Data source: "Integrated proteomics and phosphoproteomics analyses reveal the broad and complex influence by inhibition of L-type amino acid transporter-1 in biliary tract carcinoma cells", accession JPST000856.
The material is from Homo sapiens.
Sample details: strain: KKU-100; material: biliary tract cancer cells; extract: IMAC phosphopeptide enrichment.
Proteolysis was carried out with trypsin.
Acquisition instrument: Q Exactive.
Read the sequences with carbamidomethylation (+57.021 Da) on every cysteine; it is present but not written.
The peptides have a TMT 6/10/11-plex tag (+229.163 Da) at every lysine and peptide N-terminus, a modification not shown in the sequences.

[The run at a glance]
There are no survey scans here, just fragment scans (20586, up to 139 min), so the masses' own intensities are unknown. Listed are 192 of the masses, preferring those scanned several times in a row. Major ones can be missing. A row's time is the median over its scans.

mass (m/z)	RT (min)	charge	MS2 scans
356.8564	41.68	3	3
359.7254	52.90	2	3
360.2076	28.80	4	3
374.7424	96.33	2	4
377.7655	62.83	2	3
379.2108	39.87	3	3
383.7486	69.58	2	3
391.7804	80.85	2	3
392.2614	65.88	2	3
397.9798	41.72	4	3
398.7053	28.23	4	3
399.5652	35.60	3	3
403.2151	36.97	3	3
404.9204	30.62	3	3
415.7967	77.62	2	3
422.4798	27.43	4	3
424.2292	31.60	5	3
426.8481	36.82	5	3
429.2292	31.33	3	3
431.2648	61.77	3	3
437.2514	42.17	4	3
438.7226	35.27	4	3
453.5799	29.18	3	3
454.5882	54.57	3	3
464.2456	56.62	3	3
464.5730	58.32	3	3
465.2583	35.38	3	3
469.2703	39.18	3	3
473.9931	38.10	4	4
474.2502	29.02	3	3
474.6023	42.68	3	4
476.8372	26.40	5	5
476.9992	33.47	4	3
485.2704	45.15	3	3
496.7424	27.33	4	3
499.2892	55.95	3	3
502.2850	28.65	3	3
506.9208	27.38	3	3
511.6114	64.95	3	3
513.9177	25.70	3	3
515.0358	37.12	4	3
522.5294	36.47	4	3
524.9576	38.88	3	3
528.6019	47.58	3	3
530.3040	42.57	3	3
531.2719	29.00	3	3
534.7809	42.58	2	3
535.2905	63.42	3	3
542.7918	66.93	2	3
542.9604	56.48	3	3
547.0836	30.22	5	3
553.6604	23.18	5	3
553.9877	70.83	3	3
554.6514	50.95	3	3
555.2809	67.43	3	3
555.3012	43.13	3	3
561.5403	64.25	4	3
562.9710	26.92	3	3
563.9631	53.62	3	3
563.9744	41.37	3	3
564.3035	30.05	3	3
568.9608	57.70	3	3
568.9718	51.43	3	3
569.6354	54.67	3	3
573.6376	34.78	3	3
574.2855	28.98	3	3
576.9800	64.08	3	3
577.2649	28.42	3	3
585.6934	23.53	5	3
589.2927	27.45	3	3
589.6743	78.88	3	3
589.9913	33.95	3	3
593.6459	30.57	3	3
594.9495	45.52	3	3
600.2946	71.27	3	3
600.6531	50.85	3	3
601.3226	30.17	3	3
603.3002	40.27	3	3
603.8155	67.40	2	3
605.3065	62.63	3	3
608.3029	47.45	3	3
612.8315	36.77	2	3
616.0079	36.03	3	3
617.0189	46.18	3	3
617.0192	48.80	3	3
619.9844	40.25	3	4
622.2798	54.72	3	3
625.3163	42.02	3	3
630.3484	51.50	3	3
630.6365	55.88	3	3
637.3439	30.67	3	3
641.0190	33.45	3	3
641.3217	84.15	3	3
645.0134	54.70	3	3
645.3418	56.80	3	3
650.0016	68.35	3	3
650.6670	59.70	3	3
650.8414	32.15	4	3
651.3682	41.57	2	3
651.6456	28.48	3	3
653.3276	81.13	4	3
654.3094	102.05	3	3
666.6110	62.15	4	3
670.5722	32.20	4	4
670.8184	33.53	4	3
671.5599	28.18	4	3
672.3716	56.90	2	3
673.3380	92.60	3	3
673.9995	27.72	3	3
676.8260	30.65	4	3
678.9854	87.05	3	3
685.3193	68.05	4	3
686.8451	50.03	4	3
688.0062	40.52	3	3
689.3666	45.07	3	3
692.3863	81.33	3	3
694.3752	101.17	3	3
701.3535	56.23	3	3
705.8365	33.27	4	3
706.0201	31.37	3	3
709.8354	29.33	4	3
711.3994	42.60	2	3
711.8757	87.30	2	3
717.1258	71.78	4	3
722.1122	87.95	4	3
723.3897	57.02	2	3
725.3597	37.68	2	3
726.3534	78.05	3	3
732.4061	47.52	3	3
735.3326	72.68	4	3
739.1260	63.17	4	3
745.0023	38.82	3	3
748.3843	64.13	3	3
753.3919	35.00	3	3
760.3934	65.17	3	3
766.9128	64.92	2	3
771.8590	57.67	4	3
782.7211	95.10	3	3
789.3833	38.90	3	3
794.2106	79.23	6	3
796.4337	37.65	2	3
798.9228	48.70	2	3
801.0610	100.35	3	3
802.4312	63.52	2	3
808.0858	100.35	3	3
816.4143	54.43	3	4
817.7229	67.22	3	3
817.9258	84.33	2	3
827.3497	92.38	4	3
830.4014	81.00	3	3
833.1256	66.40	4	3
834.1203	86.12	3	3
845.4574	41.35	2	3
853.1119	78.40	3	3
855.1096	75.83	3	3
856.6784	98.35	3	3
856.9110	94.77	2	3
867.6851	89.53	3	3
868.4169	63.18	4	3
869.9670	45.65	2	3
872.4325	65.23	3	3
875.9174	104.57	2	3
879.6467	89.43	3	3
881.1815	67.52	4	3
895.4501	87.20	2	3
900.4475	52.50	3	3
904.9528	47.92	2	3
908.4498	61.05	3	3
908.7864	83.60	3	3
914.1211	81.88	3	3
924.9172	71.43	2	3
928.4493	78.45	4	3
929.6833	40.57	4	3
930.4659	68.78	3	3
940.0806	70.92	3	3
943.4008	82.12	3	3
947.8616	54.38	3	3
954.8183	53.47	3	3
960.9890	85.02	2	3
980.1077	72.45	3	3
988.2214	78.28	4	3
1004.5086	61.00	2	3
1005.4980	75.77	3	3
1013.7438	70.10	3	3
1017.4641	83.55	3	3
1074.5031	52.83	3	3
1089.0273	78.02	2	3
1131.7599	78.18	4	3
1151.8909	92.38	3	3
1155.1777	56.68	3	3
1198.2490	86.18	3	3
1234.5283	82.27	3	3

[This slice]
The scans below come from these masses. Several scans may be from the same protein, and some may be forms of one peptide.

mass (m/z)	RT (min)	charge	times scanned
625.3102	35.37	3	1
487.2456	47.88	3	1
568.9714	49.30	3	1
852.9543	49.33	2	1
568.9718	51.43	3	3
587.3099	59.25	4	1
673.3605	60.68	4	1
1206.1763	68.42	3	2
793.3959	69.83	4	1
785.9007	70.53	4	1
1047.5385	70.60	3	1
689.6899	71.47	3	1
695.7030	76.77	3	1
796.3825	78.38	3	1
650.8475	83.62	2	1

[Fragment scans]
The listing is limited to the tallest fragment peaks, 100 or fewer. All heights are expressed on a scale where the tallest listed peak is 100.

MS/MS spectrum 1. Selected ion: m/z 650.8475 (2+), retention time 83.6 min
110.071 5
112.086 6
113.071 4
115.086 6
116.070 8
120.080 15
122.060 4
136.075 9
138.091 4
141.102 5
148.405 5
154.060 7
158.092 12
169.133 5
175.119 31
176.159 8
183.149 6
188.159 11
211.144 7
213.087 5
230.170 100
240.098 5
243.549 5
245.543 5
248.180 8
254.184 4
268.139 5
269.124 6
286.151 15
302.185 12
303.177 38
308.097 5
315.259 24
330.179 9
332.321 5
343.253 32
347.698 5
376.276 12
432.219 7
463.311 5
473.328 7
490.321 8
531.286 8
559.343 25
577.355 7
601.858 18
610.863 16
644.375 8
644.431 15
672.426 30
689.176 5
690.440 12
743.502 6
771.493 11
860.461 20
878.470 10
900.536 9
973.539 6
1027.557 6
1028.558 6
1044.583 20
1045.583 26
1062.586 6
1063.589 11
Possible identities:
- IFS(ph)IVEQR 99%
Ions assigned: y(1) 175.119 | y(2) 303.177 | y(3) 432.219 | y(4) 531.286 | y(5) 644.375 | b(1) 343.253 | b(2) 490.321 | y(1)-NH3 158.092 | y(2)-NH3 286.151 | y(7)-H3PO4 860.461 | b(3)-H3PO4 559.343 | b(4)-H3PO4 672.426 | b(5)-H3PO4 771.493 | b(6)-H3PO4 900.536 | a(1) 315.259 | prec-H3PO4^2+ 601.858 | immonium R-NH3 112.086 | immonium F 120.080 | tag ion 230.170

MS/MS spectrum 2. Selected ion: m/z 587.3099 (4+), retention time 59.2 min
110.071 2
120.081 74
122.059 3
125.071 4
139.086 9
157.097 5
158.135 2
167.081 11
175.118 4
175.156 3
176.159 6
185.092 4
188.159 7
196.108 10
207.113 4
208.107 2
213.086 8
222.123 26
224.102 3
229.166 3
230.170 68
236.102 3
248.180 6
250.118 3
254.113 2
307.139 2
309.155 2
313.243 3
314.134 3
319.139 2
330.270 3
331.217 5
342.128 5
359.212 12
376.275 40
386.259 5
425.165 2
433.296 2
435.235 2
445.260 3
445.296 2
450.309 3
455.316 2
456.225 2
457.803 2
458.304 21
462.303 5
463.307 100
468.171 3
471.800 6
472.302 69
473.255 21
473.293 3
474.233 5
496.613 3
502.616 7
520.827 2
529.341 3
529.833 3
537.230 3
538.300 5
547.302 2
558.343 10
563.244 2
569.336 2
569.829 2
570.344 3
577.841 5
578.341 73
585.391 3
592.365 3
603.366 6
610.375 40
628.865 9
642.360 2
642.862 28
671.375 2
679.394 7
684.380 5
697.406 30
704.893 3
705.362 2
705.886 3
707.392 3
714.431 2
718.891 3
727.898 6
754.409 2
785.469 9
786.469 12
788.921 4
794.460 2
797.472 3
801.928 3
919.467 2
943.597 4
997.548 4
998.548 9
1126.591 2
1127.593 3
Possible identities:
- ENIKPNET(ph)SPSFSK via the M+1 peak 80%
Ions assigned: y(1) 376.275 | y(2) 463.307 | y(3) 610.375 | y(4) 697.406 | y(5) 794.460 | b(1) 359.212 | b(2) 473.255 | b(4) 943.597 | b(4)^2+ 472.302 | b(5)^2+ 520.827 | y(2)-H2O 445.296 | y(3)-H2O 592.365 | y(4)-H2O 679.394 | b(2)-NH3 456.225 | b(6)-NH3^2+ 569.336 | a(1) 331.217 | a(2) 445.260 | a(3) 558.343 | SP-CO internal 157.097 | SP-H2O internal 167.081 | SP internal 185.092 | KP internal 455.316 | NIK internal 585.391 | immonium F 120.081 | tag ion 230.170

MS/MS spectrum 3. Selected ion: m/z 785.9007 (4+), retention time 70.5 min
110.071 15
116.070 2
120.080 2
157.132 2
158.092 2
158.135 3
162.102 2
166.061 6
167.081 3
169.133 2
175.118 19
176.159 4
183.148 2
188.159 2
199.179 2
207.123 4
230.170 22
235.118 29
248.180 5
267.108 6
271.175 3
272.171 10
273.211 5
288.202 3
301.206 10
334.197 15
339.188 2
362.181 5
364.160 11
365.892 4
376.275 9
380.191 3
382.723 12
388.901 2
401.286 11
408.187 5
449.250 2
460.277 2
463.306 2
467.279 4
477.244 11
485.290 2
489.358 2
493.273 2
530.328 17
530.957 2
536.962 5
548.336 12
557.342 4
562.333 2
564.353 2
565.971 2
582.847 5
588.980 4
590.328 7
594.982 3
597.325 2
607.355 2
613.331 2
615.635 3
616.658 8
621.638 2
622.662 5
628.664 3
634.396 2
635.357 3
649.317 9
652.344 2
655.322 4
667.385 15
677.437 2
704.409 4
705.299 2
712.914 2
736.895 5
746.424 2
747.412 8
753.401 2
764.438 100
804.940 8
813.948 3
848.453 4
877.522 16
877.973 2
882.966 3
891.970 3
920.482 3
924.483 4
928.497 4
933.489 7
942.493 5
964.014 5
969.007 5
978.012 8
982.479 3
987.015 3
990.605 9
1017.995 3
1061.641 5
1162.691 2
Possible identities:
- APS(ph)RKDSLESDS(ph)STAIIPHELIR 35%
- APS(ph)RKDSLESDSS(ph)TAIIPHELIR 25%
- APS(ph)RKDSLES(ph)DSSTAIIPHELIR 15%
- APSRKDS(ph)LESDS(ph)STAIIPHELIR 5%
Same sequence; the site is what is uncertain.
Ions assigned, assuming the first: y(1) 175.118 | y(2) 288.202 | y(3) 401.286 | y(4) 530.328 | y(5) 667.385 | y(5)^2+ 334.197 | y(6) 764.438 | y(6)^2+ 382.723 | y(7) 877.522 | y(8) 990.605 | y(9) 1061.641 | y(10) 1162.691 | b(1) 301.206 | b(6)^2+ 597.325 | y(1)-NH3 158.092 | y(2)-NH3 271.175 | y(6)-H2O 746.424 | y(6)-NH3 747.412 | b(3)-H3PO4 467.279 | b(6)-H3PO4^2+ 548.336 | b(9)-H3PO4^2+ 712.914 | b(11)-H3PO4^2+ 813.948 | a(1) 273.211 | PH-CO internal 207.123 | PH internal 235.118 | HE internal 267.108 | HEL-H2O internal 362.181 | PHE internal 364.160 | HEL internal 380.191 | IPHE internal 477.244 | HELI internal 493.273 | PHELI internal 590.328 | immonium H 110.071 | tag ion 230.170

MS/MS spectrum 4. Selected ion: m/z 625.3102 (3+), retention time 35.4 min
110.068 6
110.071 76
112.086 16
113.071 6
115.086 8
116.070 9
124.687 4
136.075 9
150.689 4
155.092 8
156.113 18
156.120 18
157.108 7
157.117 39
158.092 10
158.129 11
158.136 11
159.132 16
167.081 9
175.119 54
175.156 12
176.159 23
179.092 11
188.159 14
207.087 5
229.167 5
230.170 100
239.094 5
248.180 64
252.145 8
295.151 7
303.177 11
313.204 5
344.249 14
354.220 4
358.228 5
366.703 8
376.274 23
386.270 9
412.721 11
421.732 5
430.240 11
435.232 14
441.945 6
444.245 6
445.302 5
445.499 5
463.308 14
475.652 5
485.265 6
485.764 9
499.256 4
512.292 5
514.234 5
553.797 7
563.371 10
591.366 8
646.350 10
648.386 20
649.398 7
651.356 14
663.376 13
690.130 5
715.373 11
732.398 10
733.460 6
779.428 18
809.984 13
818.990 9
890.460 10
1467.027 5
Possible identities:
- RYNS(ph)HQMGQSK 99%
Ions assigned: y(1) 376.274 | y(2) 463.308 | y(3) 591.366 | y(4) 648.386 | y(5) 779.428 | b(1) 386.270 | b(3) 663.376 | y(2)-H2O 445.302 | y(6)-NH3 890.460 | b(3)-NH3 646.350 | b(4)-H3PO4 732.398 | b(4)-H3PO4^2+ 366.703 | b(5)-H3PO4^2+ 435.232 | b(6)-H3PO4^2+ 499.256 | immonium H 110.071 | immonium R-NH3 112.086 | immonium Y 136.075 | tag ion 230.170

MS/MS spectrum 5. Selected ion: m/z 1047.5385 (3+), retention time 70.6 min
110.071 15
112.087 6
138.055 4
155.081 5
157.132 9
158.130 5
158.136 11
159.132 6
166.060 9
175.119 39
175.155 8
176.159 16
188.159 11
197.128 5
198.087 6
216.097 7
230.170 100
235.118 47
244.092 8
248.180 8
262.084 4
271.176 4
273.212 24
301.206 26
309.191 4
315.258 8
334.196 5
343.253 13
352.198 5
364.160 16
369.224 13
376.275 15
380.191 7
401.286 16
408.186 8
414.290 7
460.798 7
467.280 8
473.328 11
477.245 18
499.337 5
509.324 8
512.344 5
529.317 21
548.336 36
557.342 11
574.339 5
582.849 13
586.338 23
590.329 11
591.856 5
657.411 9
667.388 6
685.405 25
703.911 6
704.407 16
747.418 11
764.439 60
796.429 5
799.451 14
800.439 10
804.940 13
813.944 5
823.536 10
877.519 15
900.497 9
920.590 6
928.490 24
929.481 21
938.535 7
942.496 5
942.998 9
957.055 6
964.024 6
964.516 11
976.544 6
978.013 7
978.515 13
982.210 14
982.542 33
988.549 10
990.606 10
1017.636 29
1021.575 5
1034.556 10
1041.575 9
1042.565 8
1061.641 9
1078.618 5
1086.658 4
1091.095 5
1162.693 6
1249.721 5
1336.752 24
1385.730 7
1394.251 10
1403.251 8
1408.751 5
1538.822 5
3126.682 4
Possible identities:
- APS(ph)RKDS(ph)LESDSSTAIIPHELIR 40%
- APS(ph)RKDSLES(ph)DSSTAIIPHELIR 35%
- APS(ph)RKDSLESDS(ph)STAIIPHELIR 5%
- APSRKDS(ph)LES(ph)DSSTAIIPHELIR 5%
Same sequence; the site is what is uncertain.
Ions assigned, assuming the first: y(1) 175.119 | y(3) 401.286 | y(5) 667.388 | y(5)^2+ 334.196 | y(6) 764.439 | y(7) 877.519 | y(8) 990.606 | y(9) 1061.641 | y(10) 1162.693 | y(11) 1249.721 | y(12) 1336.752 | y(14) 1538.822 | b(1) 301.206 | b(5) 1078.618 | y(2)-NH3 271.176 | y(6)-NH3 747.418 | b(3)-H3PO4 467.280 | b(6)-H3PO4^2+ 548.336 | a(1) 273.212 | PHE internal 364.160 | HEL internal 380.191 | IPHE internal 477.245 | PHELI internal 590.329 | immonium H 110.071 | immonium R-NH3 112.087 | tag ion 230.170

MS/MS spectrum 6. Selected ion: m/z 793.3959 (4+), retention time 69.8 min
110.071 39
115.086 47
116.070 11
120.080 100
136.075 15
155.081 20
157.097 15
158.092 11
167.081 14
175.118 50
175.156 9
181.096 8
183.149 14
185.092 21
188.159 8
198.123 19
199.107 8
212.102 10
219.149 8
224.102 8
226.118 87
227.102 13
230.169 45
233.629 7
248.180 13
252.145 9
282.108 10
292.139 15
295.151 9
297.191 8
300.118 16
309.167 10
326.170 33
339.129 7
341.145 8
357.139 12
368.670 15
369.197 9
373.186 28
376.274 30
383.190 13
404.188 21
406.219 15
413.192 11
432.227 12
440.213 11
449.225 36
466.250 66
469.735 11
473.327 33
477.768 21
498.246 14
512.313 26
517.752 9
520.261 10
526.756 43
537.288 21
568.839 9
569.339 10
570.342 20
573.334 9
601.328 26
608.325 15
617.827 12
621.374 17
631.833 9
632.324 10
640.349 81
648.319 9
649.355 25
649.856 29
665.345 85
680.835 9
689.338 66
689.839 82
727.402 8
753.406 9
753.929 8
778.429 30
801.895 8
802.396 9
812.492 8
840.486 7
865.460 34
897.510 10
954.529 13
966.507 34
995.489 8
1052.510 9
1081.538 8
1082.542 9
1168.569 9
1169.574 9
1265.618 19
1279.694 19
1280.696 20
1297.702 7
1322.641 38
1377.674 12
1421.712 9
Possible identities:
- RGSGS(ph)ALGGPLDPQFVGPSDTSLGAAPGHR 60%
- RGS(ph)GSALGGPLDPQFVGPSDTSLGAAPGHR 40%
Same sequence; the site is what is uncertain.
Ions assigned, assuming the first: y(1) 175.118 | y(3) 369.197 | y(4) 466.250 | y(4)^2+ 233.629 | y(5) 537.288 | y(6) 608.325 | y(7) 665.345 | y(8) 778.429 | y(9) 865.460 | y(10) 966.507 | y(11) 1081.538 | y(12) 1168.569 | y(13) 1265.618 | y(14) 1322.641 | y(15) 1421.712 | b(6)^2+ 413.192 | b(7)^2+ 469.735 | b(8) 995.489 | b(8)^2+ 498.246 | b(9) 1052.510 | b(9)^2+ 526.756 | b(12) 1377.674 | b(12)^2+ 689.338 | b(14)^2+ 801.895 | y(1)-NH3 158.092 | y(2)-NH3 295.151 | y(4)-NH3 449.225 | y(5)-NH3 520.261 | y(7)-NH3 648.319 | b(3)-H2O 512.313 | b(4)-H2O 569.339 | b(5)-H2O^2+ 368.670 | b(6)-H3PO4 727.402 | b(6)-H2O^2+ 404.188 | b(7)-H3PO4 840.486 | b(8)-H3PO4 897.510 | b(9)-H3PO4 954.529 | b(9)-H3PO4^2+ 477.768 | b(9)-H2O^2+ 517.752 | b(12)-H3PO4 1279.694 | b(12)-H3PO4^2+ 640.349 | GP internal 155.081 | VG internal 157.097 | PS-H2O internal 167.081 | PS internal 185.092 | PQ-CO internal 198.123 | GGP internal 212.102 | PQ internal 226.118 | PSD-H2O internal 282.108 | PGH internal 292.139 | PSD internal 300.118 | PLD internal 326.170 | DPQ internal 341.145 | GPSD internal 357.139 | PQF internal 373.186 | GPLD internal 383.190 | immonium H 110.071 | immonium F 120.080 | tag ion 230.169 | b(12)^2+ isotope 689.839 | b(14)^2+ isotope 802.396 | y(11) isotope 1082.542 | y(12) isotope 1169.574 | b(12)-H3PO4 isotope 1280.696

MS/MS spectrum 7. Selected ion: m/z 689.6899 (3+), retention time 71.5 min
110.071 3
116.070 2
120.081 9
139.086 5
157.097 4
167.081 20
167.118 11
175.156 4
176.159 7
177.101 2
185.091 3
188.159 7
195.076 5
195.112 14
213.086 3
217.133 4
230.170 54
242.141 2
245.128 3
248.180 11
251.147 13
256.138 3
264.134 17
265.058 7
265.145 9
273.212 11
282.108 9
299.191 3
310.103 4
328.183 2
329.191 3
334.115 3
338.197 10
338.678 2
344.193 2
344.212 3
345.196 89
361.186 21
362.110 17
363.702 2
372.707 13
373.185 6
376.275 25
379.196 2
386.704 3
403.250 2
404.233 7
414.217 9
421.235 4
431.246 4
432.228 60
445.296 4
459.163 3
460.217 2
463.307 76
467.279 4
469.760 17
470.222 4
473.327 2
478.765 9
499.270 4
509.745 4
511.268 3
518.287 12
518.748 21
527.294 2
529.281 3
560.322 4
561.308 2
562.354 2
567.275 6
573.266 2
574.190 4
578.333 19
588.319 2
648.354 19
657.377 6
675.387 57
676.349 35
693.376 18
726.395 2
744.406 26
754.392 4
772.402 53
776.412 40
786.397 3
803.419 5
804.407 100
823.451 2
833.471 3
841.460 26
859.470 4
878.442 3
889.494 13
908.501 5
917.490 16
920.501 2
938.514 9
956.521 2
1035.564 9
Possible identities: unidentified

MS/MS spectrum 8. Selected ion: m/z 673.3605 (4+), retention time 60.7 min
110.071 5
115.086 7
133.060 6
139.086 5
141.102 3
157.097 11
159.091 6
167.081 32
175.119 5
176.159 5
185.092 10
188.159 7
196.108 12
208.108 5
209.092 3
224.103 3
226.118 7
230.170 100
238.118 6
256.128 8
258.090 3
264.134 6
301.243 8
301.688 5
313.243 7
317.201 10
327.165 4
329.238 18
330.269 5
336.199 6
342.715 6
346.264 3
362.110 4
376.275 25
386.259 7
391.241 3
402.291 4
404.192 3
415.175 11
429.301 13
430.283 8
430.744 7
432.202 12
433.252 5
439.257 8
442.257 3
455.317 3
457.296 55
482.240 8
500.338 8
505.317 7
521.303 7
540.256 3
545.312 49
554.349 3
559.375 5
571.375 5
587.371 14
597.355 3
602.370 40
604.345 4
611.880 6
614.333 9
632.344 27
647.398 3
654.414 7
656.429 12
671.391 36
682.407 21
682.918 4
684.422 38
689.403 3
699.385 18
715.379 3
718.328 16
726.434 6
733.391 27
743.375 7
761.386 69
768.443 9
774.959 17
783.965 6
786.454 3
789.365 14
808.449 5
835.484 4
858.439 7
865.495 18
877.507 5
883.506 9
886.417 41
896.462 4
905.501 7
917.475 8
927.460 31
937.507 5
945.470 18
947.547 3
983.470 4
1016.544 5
Possible identities:
- SLDSEPSVPSAAKPPS(ph)PEK 99%
Ions assigned: y(1) 376.275 | y(2) 505.317 | y(3) 602.370 | y(3)^2+ 301.688 | y(6)^2+ 482.240 | b(1) 317.201 | b(2) 430.283 | b(3) 545.312 | b(4) 632.344 | b(5) 761.386 | b(6) 858.439 | b(7) 945.470 | y(4)-H3PO4 671.391 | y(4)-H3PO4^2+ 336.199 | y(5)-H3PO4 768.443 | y(6)-H3PO4 865.495 | y(6)-H3PO4^2+ 433.252 | y(7)-H3PO4^2+ 611.880 | y(8)-H3PO4^2+ 647.398 | y(9)-H3PO4^2+ 682.918 | y(10)-H3PO4^2+ 726.434 | y(11)-H3PO4^2+ 774.959 | b(4)-H2O 614.333 | b(5)-H2O 743.375 | b(7)-H2O 927.460 | a(2) 402.291 | a(4) 604.345 | a(5) 733.391 | a(7) 917.475 | PSA-H2O internal 238.118 | PSA internal 256.128 | PSAA internal 327.165 | PPS(ph) internal 362.110 | AAK internal 500.338 | SAAK internal 587.371 | PSAAK internal 684.422 | tag ion 230.170

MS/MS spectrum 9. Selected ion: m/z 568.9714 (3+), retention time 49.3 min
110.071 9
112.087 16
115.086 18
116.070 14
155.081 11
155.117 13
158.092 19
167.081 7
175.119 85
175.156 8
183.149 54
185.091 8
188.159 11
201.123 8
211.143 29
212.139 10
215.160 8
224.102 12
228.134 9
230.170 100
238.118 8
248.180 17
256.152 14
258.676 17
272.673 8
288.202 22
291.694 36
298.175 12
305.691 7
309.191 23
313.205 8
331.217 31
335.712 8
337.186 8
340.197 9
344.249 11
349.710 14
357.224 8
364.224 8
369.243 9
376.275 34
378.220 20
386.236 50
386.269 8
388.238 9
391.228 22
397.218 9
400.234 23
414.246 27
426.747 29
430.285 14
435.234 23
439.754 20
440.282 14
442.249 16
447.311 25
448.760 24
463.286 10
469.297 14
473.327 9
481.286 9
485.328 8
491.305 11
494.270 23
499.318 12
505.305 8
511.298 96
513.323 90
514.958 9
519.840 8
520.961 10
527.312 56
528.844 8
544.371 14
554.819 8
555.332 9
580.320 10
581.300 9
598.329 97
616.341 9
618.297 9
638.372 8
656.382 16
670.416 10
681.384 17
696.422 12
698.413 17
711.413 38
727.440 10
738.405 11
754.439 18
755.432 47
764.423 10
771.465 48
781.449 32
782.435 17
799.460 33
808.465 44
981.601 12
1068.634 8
Possible identities:
- RASPGTPLSPGS(ph)LR 99%
Ions assigned: y(1) 175.119 | y(2) 288.202 | b(1) 386.269 | b(3)^2+ 272.673 | b(5) 698.413 | b(5)^2+ 349.710 | b(6) 799.460 | b(6)^2+ 400.234 | b(7)^2+ 448.760 | b(8)^2+ 505.305 | y(1)-NH3 158.092 | y(3)-H3PO4 357.224 | y(4)-H3PO4 414.246 | y(5)-H3PO4 511.298 | y(5)-H3PO4^2+ 256.152 | y(6)-H3PO4 598.329 | y(7)-H3PO4 711.413 | y(8)-H3PO4 808.465 | b(2)-NH3 440.282 | b(3)-NH3 527.312 | b(5)-NH3 681.384 | b(6)-H2O 781.449 | b(6)-NH3 782.435 | b(6)-H2O^2+ 391.228 | b(7)-H2O^2+ 439.754 | a(5) 670.416 | a(6) 771.465 | PLS internal 298.175 | immonium R-NH3 112.087 | tag ion 230.170

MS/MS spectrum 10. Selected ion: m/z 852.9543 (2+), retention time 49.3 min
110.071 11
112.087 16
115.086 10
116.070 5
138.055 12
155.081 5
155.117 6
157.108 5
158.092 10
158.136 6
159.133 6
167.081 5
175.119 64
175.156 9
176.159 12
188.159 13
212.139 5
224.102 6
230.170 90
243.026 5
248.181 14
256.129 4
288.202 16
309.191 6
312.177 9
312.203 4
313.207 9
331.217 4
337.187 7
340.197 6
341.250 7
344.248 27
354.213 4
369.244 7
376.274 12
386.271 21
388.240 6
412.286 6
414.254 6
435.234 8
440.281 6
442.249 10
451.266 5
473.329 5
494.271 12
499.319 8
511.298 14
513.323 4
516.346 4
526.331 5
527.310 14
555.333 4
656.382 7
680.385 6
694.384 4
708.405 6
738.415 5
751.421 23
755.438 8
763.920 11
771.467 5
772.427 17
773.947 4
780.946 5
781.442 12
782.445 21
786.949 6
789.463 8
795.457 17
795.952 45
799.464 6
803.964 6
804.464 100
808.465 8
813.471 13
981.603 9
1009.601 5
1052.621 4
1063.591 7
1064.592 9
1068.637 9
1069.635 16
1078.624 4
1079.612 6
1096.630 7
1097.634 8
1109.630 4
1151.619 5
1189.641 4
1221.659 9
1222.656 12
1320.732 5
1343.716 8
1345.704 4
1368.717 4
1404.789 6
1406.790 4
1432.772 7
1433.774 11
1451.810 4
The same neutral mass as scan 9, at another charge and at about the same time. The peaks in common include scan 9's b(1), b(6), y(1) and y(2).
Possible identities:
- RASPGTPLSPGS(ph)LR 99%
Ions assigned: y(1) 175.119 | y(2) 288.202 | b(1) 386.271 | b(6) 799.464 | b(8) 1009.601 | b(9) 1096.630 | y(1)-H2O 157.108 | y(1)-NH3 158.092 | y(5)-H3PO4 511.298 | y(8)-H3PO4 808.465 | y(11)-H3PO4 1063.591 | y(13)-H3PO4 1221.659 | b(2)-NH3 440.281 | b(3)-H2O 526.331 | b(3)-NH3 527.310 | b(9)-H2O 1078.624 | b(9)-NH3 1079.612 | a(3) 516.346 | a(6) 771.467 | a(8) 981.603 | a(9) 1068.637 | prec-H3PO4^2+ 803.964 | ASP internal 256.129 | immonium R-NH3 112.087 | tag ion 230.170 | y(11)-H3PO4 isotope 1064.592 | b(9) isotope 1097.634 | y(13)-H3PO4 isotope 1222.656

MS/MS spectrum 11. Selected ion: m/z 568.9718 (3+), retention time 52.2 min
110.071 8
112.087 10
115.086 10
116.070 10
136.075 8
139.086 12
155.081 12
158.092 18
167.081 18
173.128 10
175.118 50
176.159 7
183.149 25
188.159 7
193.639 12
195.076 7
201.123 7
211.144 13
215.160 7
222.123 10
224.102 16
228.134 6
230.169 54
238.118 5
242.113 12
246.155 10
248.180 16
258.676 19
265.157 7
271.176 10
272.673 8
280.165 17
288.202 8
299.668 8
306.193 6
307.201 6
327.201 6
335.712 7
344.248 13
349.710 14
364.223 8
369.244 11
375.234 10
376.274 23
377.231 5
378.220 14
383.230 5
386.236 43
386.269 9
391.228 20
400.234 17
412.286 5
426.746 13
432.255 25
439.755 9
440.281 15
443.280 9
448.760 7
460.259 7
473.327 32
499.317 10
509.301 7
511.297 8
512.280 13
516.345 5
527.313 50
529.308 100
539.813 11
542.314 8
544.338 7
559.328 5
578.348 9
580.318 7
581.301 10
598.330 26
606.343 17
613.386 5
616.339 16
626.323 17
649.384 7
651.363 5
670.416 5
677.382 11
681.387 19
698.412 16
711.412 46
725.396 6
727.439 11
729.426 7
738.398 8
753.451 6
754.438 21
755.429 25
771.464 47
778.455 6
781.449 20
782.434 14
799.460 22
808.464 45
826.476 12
Same neutral mass as scan 10, at another charge, but 3 min later. A modification may sit on another residue here, which would move the fragments between the two sites. Recurring here: scan 10's b(1), b(6), y(1) and y(2).
Possible identities:
- RASPGTPLS(ph)PGSLR 98%
Ions assigned: y(1) 175.118 | y(2) 288.202 | y(3) 375.234 | y(4) 432.255 | y(5) 529.308 | y(5)^2+ 265.157 | b(1) 386.269 | b(1)^2+ 193.639 | b(3) 544.338 | b(3)^2+ 272.673 | b(5) 698.412 | b(5)^2+ 349.710 | b(6) 799.460 | b(6)^2+ 400.234 | b(7)^2+ 448.760 | y(1)-NH3 158.092 | y(2)-NH3 271.176 | y(5)-H2O 511.297 | y(5)-NH3 512.280 | y(6)-H3PO4 598.330 | y(6)-H3PO4^2+ 299.668 | y(7)-H3PO4 711.412 | y(8)-H3PO4 808.464 | b(2)-NH3 440.281 | b(3)-NH3 527.313 | b(5)-NH3 681.387 | b(6)-H2O 781.449 | b(6)-NH3 782.434 | b(6)-H2O^2+ 391.228 | b(7)-H2O^2+ 439.755 | b(9)-H3PO4^2+ 539.813 | a(3) 516.345 | a(5) 670.416 | a(6) 771.464 | PG internal 155.081 | SL-CO internal 173.128 | PL-CO internal 183.149 | SL internal 201.123 | PL internal 211.144 | SPG-H2O internal 224.102 | SPG internal 242.113 | immonium R-NH3 112.087 | tag ion 230.169

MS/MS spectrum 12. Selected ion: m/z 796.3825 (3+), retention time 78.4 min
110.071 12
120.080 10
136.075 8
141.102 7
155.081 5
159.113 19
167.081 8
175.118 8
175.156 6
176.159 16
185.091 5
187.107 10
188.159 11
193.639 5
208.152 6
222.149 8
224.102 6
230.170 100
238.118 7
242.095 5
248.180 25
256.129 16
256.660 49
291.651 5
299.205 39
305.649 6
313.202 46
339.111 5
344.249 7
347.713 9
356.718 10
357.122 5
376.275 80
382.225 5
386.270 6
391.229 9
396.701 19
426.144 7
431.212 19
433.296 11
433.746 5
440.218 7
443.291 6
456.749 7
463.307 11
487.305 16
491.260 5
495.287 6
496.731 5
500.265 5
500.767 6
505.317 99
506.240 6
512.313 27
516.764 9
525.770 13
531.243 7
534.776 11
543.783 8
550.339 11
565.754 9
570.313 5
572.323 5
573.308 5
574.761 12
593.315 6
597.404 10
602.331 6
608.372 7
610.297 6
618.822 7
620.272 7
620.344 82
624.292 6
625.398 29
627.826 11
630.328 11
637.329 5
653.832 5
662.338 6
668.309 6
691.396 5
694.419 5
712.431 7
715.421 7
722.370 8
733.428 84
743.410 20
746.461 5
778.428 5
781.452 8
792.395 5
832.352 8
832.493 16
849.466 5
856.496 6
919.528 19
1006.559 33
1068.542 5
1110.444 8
Possible identities:
- RGS(ph)ISS(ph)MSSVSSVLDEK 55%
- RGS(ph)IS(ph)SMSSVSSVLDEK 35%
Same sequence; the site is what is uncertain.
Ions assigned, assuming the first: y(1) 376.275 | y(2) 505.317 | y(3) 620.344 | y(4) 733.428 | y(5) 832.493 | y(6) 919.528 | y(7) 1006.559 | b(1) 386.270 | b(1)^2+ 193.639 | b(2) 443.291 | b(2)^2+ 222.149 | b(3)^2+ 305.649 | y(2)-H2O 487.305 | y(3)-H2O 602.331 | y(4)-H2O 715.421 | b(3)-H3PO4 512.313 | b(3)-H3PO4^2+ 256.660 | b(4)-H3PO4 625.398 | b(4)-H3PO4^2+ 313.202 | b(5)-H3PO4 712.431 | b(5)-H2O 792.395 | b(5)-H3PO4^2+ 356.718 | b(5)-H2O^2+ 396.701 | b(6)-H3PO4^2+ 440.218 | SV-CO internal 159.113 | SV internal 187.107 | tag ion 230.170

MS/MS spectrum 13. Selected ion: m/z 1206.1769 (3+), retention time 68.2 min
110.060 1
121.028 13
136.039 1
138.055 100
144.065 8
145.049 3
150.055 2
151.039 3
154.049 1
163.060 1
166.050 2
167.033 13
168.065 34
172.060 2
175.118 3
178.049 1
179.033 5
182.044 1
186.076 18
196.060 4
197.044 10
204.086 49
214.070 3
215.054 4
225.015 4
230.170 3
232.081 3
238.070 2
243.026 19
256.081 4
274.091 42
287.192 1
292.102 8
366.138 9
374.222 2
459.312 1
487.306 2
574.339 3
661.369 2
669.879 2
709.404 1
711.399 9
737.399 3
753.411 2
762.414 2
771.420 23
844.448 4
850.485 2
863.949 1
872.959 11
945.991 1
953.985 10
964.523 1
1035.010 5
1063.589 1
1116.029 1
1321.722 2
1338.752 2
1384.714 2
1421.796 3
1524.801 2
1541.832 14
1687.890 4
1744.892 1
Possible identities: not identified

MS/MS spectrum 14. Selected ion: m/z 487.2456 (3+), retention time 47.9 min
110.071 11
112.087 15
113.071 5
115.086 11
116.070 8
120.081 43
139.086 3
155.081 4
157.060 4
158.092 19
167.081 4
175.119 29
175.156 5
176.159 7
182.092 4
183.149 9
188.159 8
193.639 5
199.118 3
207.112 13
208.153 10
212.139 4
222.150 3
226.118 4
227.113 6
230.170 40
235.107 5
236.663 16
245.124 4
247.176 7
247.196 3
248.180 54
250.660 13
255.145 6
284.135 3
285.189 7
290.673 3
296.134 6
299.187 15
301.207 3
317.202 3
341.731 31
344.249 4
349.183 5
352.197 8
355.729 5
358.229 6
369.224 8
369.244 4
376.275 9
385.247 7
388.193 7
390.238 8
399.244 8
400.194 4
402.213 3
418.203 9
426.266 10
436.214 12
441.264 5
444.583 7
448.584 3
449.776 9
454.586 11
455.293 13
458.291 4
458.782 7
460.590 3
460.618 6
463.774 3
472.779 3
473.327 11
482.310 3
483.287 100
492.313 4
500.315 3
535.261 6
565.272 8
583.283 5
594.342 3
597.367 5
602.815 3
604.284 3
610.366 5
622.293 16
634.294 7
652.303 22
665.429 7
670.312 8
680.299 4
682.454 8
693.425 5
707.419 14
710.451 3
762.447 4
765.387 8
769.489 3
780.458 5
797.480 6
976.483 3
Possible identities:
- RGGPIS(ph)FSSSR 70%
- RGGPISFS(ph)SSR 25%
Same sequence; the site is what is uncertain.
Ions assigned, assuming the first: y(1) 175.119 | y(3) 349.183 | y(4) 436.214 | y(5) 583.283 | b(1)^2+ 193.639 | b(2)^2+ 222.150 | b(3) 500.315 | b(3)^2+ 250.660 | b(4) 597.367 | b(4)^2+ 299.187 | b(5) 710.451 | b(5)^2+ 355.729 | y(1)-NH3 158.092 | y(2)-NH3 245.124 | y(4)-H2O 418.203 | y(5)-H2O 565.272 | y(6)-H3PO4 652.303 | y(7)-H3PO4 765.387 | y(10)-H3PO4 976.483 | b(2)-NH3 426.266 | b(3)-NH3 483.287 | b(4)-NH3^2+ 290.673 | b(5)-NH3 693.425 | b(6)-H3PO4^2+ 390.238 | b(7)-H3PO4^2+ 463.774 | a(5) 682.454 | prec-H3PO4^3+ 454.586 | immonium R-NH3 112.087 | immonium F 120.081 | tag ion 230.170

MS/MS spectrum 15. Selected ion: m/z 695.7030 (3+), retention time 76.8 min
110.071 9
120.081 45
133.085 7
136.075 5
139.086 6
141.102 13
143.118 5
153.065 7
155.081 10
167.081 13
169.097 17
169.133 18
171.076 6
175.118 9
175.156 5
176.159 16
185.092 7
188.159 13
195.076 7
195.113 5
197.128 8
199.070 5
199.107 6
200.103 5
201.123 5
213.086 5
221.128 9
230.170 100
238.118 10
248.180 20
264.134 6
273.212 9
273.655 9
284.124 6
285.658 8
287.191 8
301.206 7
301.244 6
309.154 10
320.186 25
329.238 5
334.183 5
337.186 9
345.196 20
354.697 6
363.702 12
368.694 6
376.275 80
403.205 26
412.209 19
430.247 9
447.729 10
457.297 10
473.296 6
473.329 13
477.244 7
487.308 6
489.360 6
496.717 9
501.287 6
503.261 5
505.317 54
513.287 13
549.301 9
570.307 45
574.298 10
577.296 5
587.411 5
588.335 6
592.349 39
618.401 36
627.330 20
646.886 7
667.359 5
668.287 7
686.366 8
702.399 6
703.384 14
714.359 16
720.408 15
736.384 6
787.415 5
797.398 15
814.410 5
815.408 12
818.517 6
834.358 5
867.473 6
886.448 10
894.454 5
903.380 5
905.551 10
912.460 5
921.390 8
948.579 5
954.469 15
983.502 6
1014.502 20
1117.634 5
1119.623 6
Possible identities:
- AEAS(ph)PSSAAVSSLIEK 99%
Ions assigned: y(1) 376.275 | y(2) 505.317 | y(3) 618.401 | y(5) 818.517 | y(6) 905.551 | b(1) 301.206 | b(2) 430.247 | b(3) 501.287 | b(4) 668.287 | y(2)-H2O 487.308 | b(4)-H3PO4 570.307 | b(5)-H3PO4 667.359 | b(6)-H2O 834.358 | b(7)-H2O 921.390 | b(8)-H3PO4 912.460 | b(9)-H3PO4 983.502 | a(1) 273.212 | a(3) 473.296 | tag ion 230.170

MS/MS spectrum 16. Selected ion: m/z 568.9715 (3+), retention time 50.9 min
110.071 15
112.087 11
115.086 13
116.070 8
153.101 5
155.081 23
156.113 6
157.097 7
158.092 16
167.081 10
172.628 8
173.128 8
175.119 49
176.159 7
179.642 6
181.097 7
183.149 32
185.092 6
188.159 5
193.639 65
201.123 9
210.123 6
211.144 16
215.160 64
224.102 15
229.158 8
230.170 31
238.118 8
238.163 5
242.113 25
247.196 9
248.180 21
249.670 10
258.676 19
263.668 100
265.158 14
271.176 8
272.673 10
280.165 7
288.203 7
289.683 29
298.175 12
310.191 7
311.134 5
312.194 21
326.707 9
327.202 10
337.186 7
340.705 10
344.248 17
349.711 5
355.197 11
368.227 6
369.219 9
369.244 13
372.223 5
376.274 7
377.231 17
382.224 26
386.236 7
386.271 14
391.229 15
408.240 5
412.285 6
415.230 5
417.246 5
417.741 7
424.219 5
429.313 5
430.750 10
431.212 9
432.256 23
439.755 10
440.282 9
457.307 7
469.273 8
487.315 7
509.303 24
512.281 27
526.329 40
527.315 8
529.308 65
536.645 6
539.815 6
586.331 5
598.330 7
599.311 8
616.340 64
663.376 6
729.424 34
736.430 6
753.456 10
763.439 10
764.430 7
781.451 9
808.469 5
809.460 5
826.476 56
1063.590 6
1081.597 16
Same precursor as scan 9, but 2 min later. A modification may sit on another residue here, which would move the fragments between the two sites. The peaks in common include scan 9's b(1), y(1) and y(2).
Possible identities:
- RAS(ph)PGTPLSPGSLR 99%
Ions assigned: y(1) 175.119 | y(2) 288.203 | y(4) 432.256 | y(5) 529.308 | y(5)^2+ 265.158 | y(6) 616.340 | y(7) 729.424 | y(8) 826.476 | y(11) 1081.597 | b(1) 386.271 | b(1)^2+ 193.639 | b(2) 457.307 | b(2)^2+ 229.158 | y(1)-NH3 158.092 | y(2)-NH3 271.176 | y(4)-NH3 415.230 | y(5)-NH3 512.281 | y(6)-H2O 598.330 | y(6)-NH3 599.311 | y(8)-H2O 808.469 | y(11)-H2O 1063.590 | b(2)-NH3 440.282 | b(3)-H3PO4 526.329 | b(3)-H3PO4^2+ 263.668 | b(4)-H3PO4^2+ 312.194 | b(5)-H3PO4^2+ 340.705 | b(6)-H3PO4 781.451 | b(6)-H3PO4^2+ 391.229 | b(6)-H2O^2+ 431.212 | b(7)-H3PO4^2+ 439.755 | b(9)-H3PO4^2+ 539.815 | a(2) 429.313 | PG internal 155.081 | SP-CO internal 157.097 | SP-H2O internal 167.081 | LS-CO internal 173.128 | PL-CO internal 183.149 | SP internal 185.092 | LS internal 201.123 | PL internal 211.144 | SPG-H2O internal 224.102 | SPG internal 242.113 | PLS-H2O internal 280.165 | PLS internal 298.175 | LSPG internal 355.197 | immonium R-NH3 112.087 | tag ion 230.170

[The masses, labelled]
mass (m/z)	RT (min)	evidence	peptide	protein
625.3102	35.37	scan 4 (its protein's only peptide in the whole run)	RYNS(ph)HQMGQSK	FBXO38 (rests on one peptide)
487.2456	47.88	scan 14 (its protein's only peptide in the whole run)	RGGPIS(ph)FSSSR (site uncertain)	MYH10 (rests on one peptide)
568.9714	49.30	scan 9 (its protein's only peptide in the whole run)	RASPGTPLSPGS(ph)LR	SLCO4A1 (rests on one peptide)
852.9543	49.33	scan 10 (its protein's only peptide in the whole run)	RASPGTPLSPGS(ph)LR	SLCO4A1 (rests on one peptide)
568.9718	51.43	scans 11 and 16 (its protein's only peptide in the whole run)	RAS(ph)PGTPLSPGSLR	SLCO4A1 (rests on one peptide)
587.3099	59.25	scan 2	ENIKPNET(ph)SPSFSK via the M+1 peak (uncertain)	-
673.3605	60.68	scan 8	SLDSEPSVPSAAKPPS(ph)PEK	POGZ
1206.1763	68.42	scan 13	unlabelled	-
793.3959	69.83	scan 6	RGSGS(ph)ALGGPLDPQFVGPSDTSLGAAPGHR (site uncertain)	FGD1
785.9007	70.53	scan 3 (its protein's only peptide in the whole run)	APS(ph)RKDSLESDS(ph)STAIIPHELIR (only a guess)	SUFU, if the peptide is right (rests on one peptide)
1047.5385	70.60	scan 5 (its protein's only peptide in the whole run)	APS(ph)RKDS(ph)LESDSSTAIIPHELIR (site uncertain)	SUFU (rests on one peptide)
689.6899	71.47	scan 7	unlabelled	-
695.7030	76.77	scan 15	AEAS(ph)PSSAAVSSLIEK	FGD1
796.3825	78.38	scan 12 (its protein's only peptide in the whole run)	RGS(ph)ISS(ph)MSSVSSVLDEK (site uncertain)	RBSN (rests on one peptide)
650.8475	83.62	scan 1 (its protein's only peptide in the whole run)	IFS(ph)IVEQR	HARS1 (rests on one peptide)

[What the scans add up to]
- Scans 6 and 15: 2 peptides of FYVE, RhoGEF and PH domain-containing protein 1 (FGD1, P98174). These scans cover residues 46-75 and 202-217 of its 961 residues.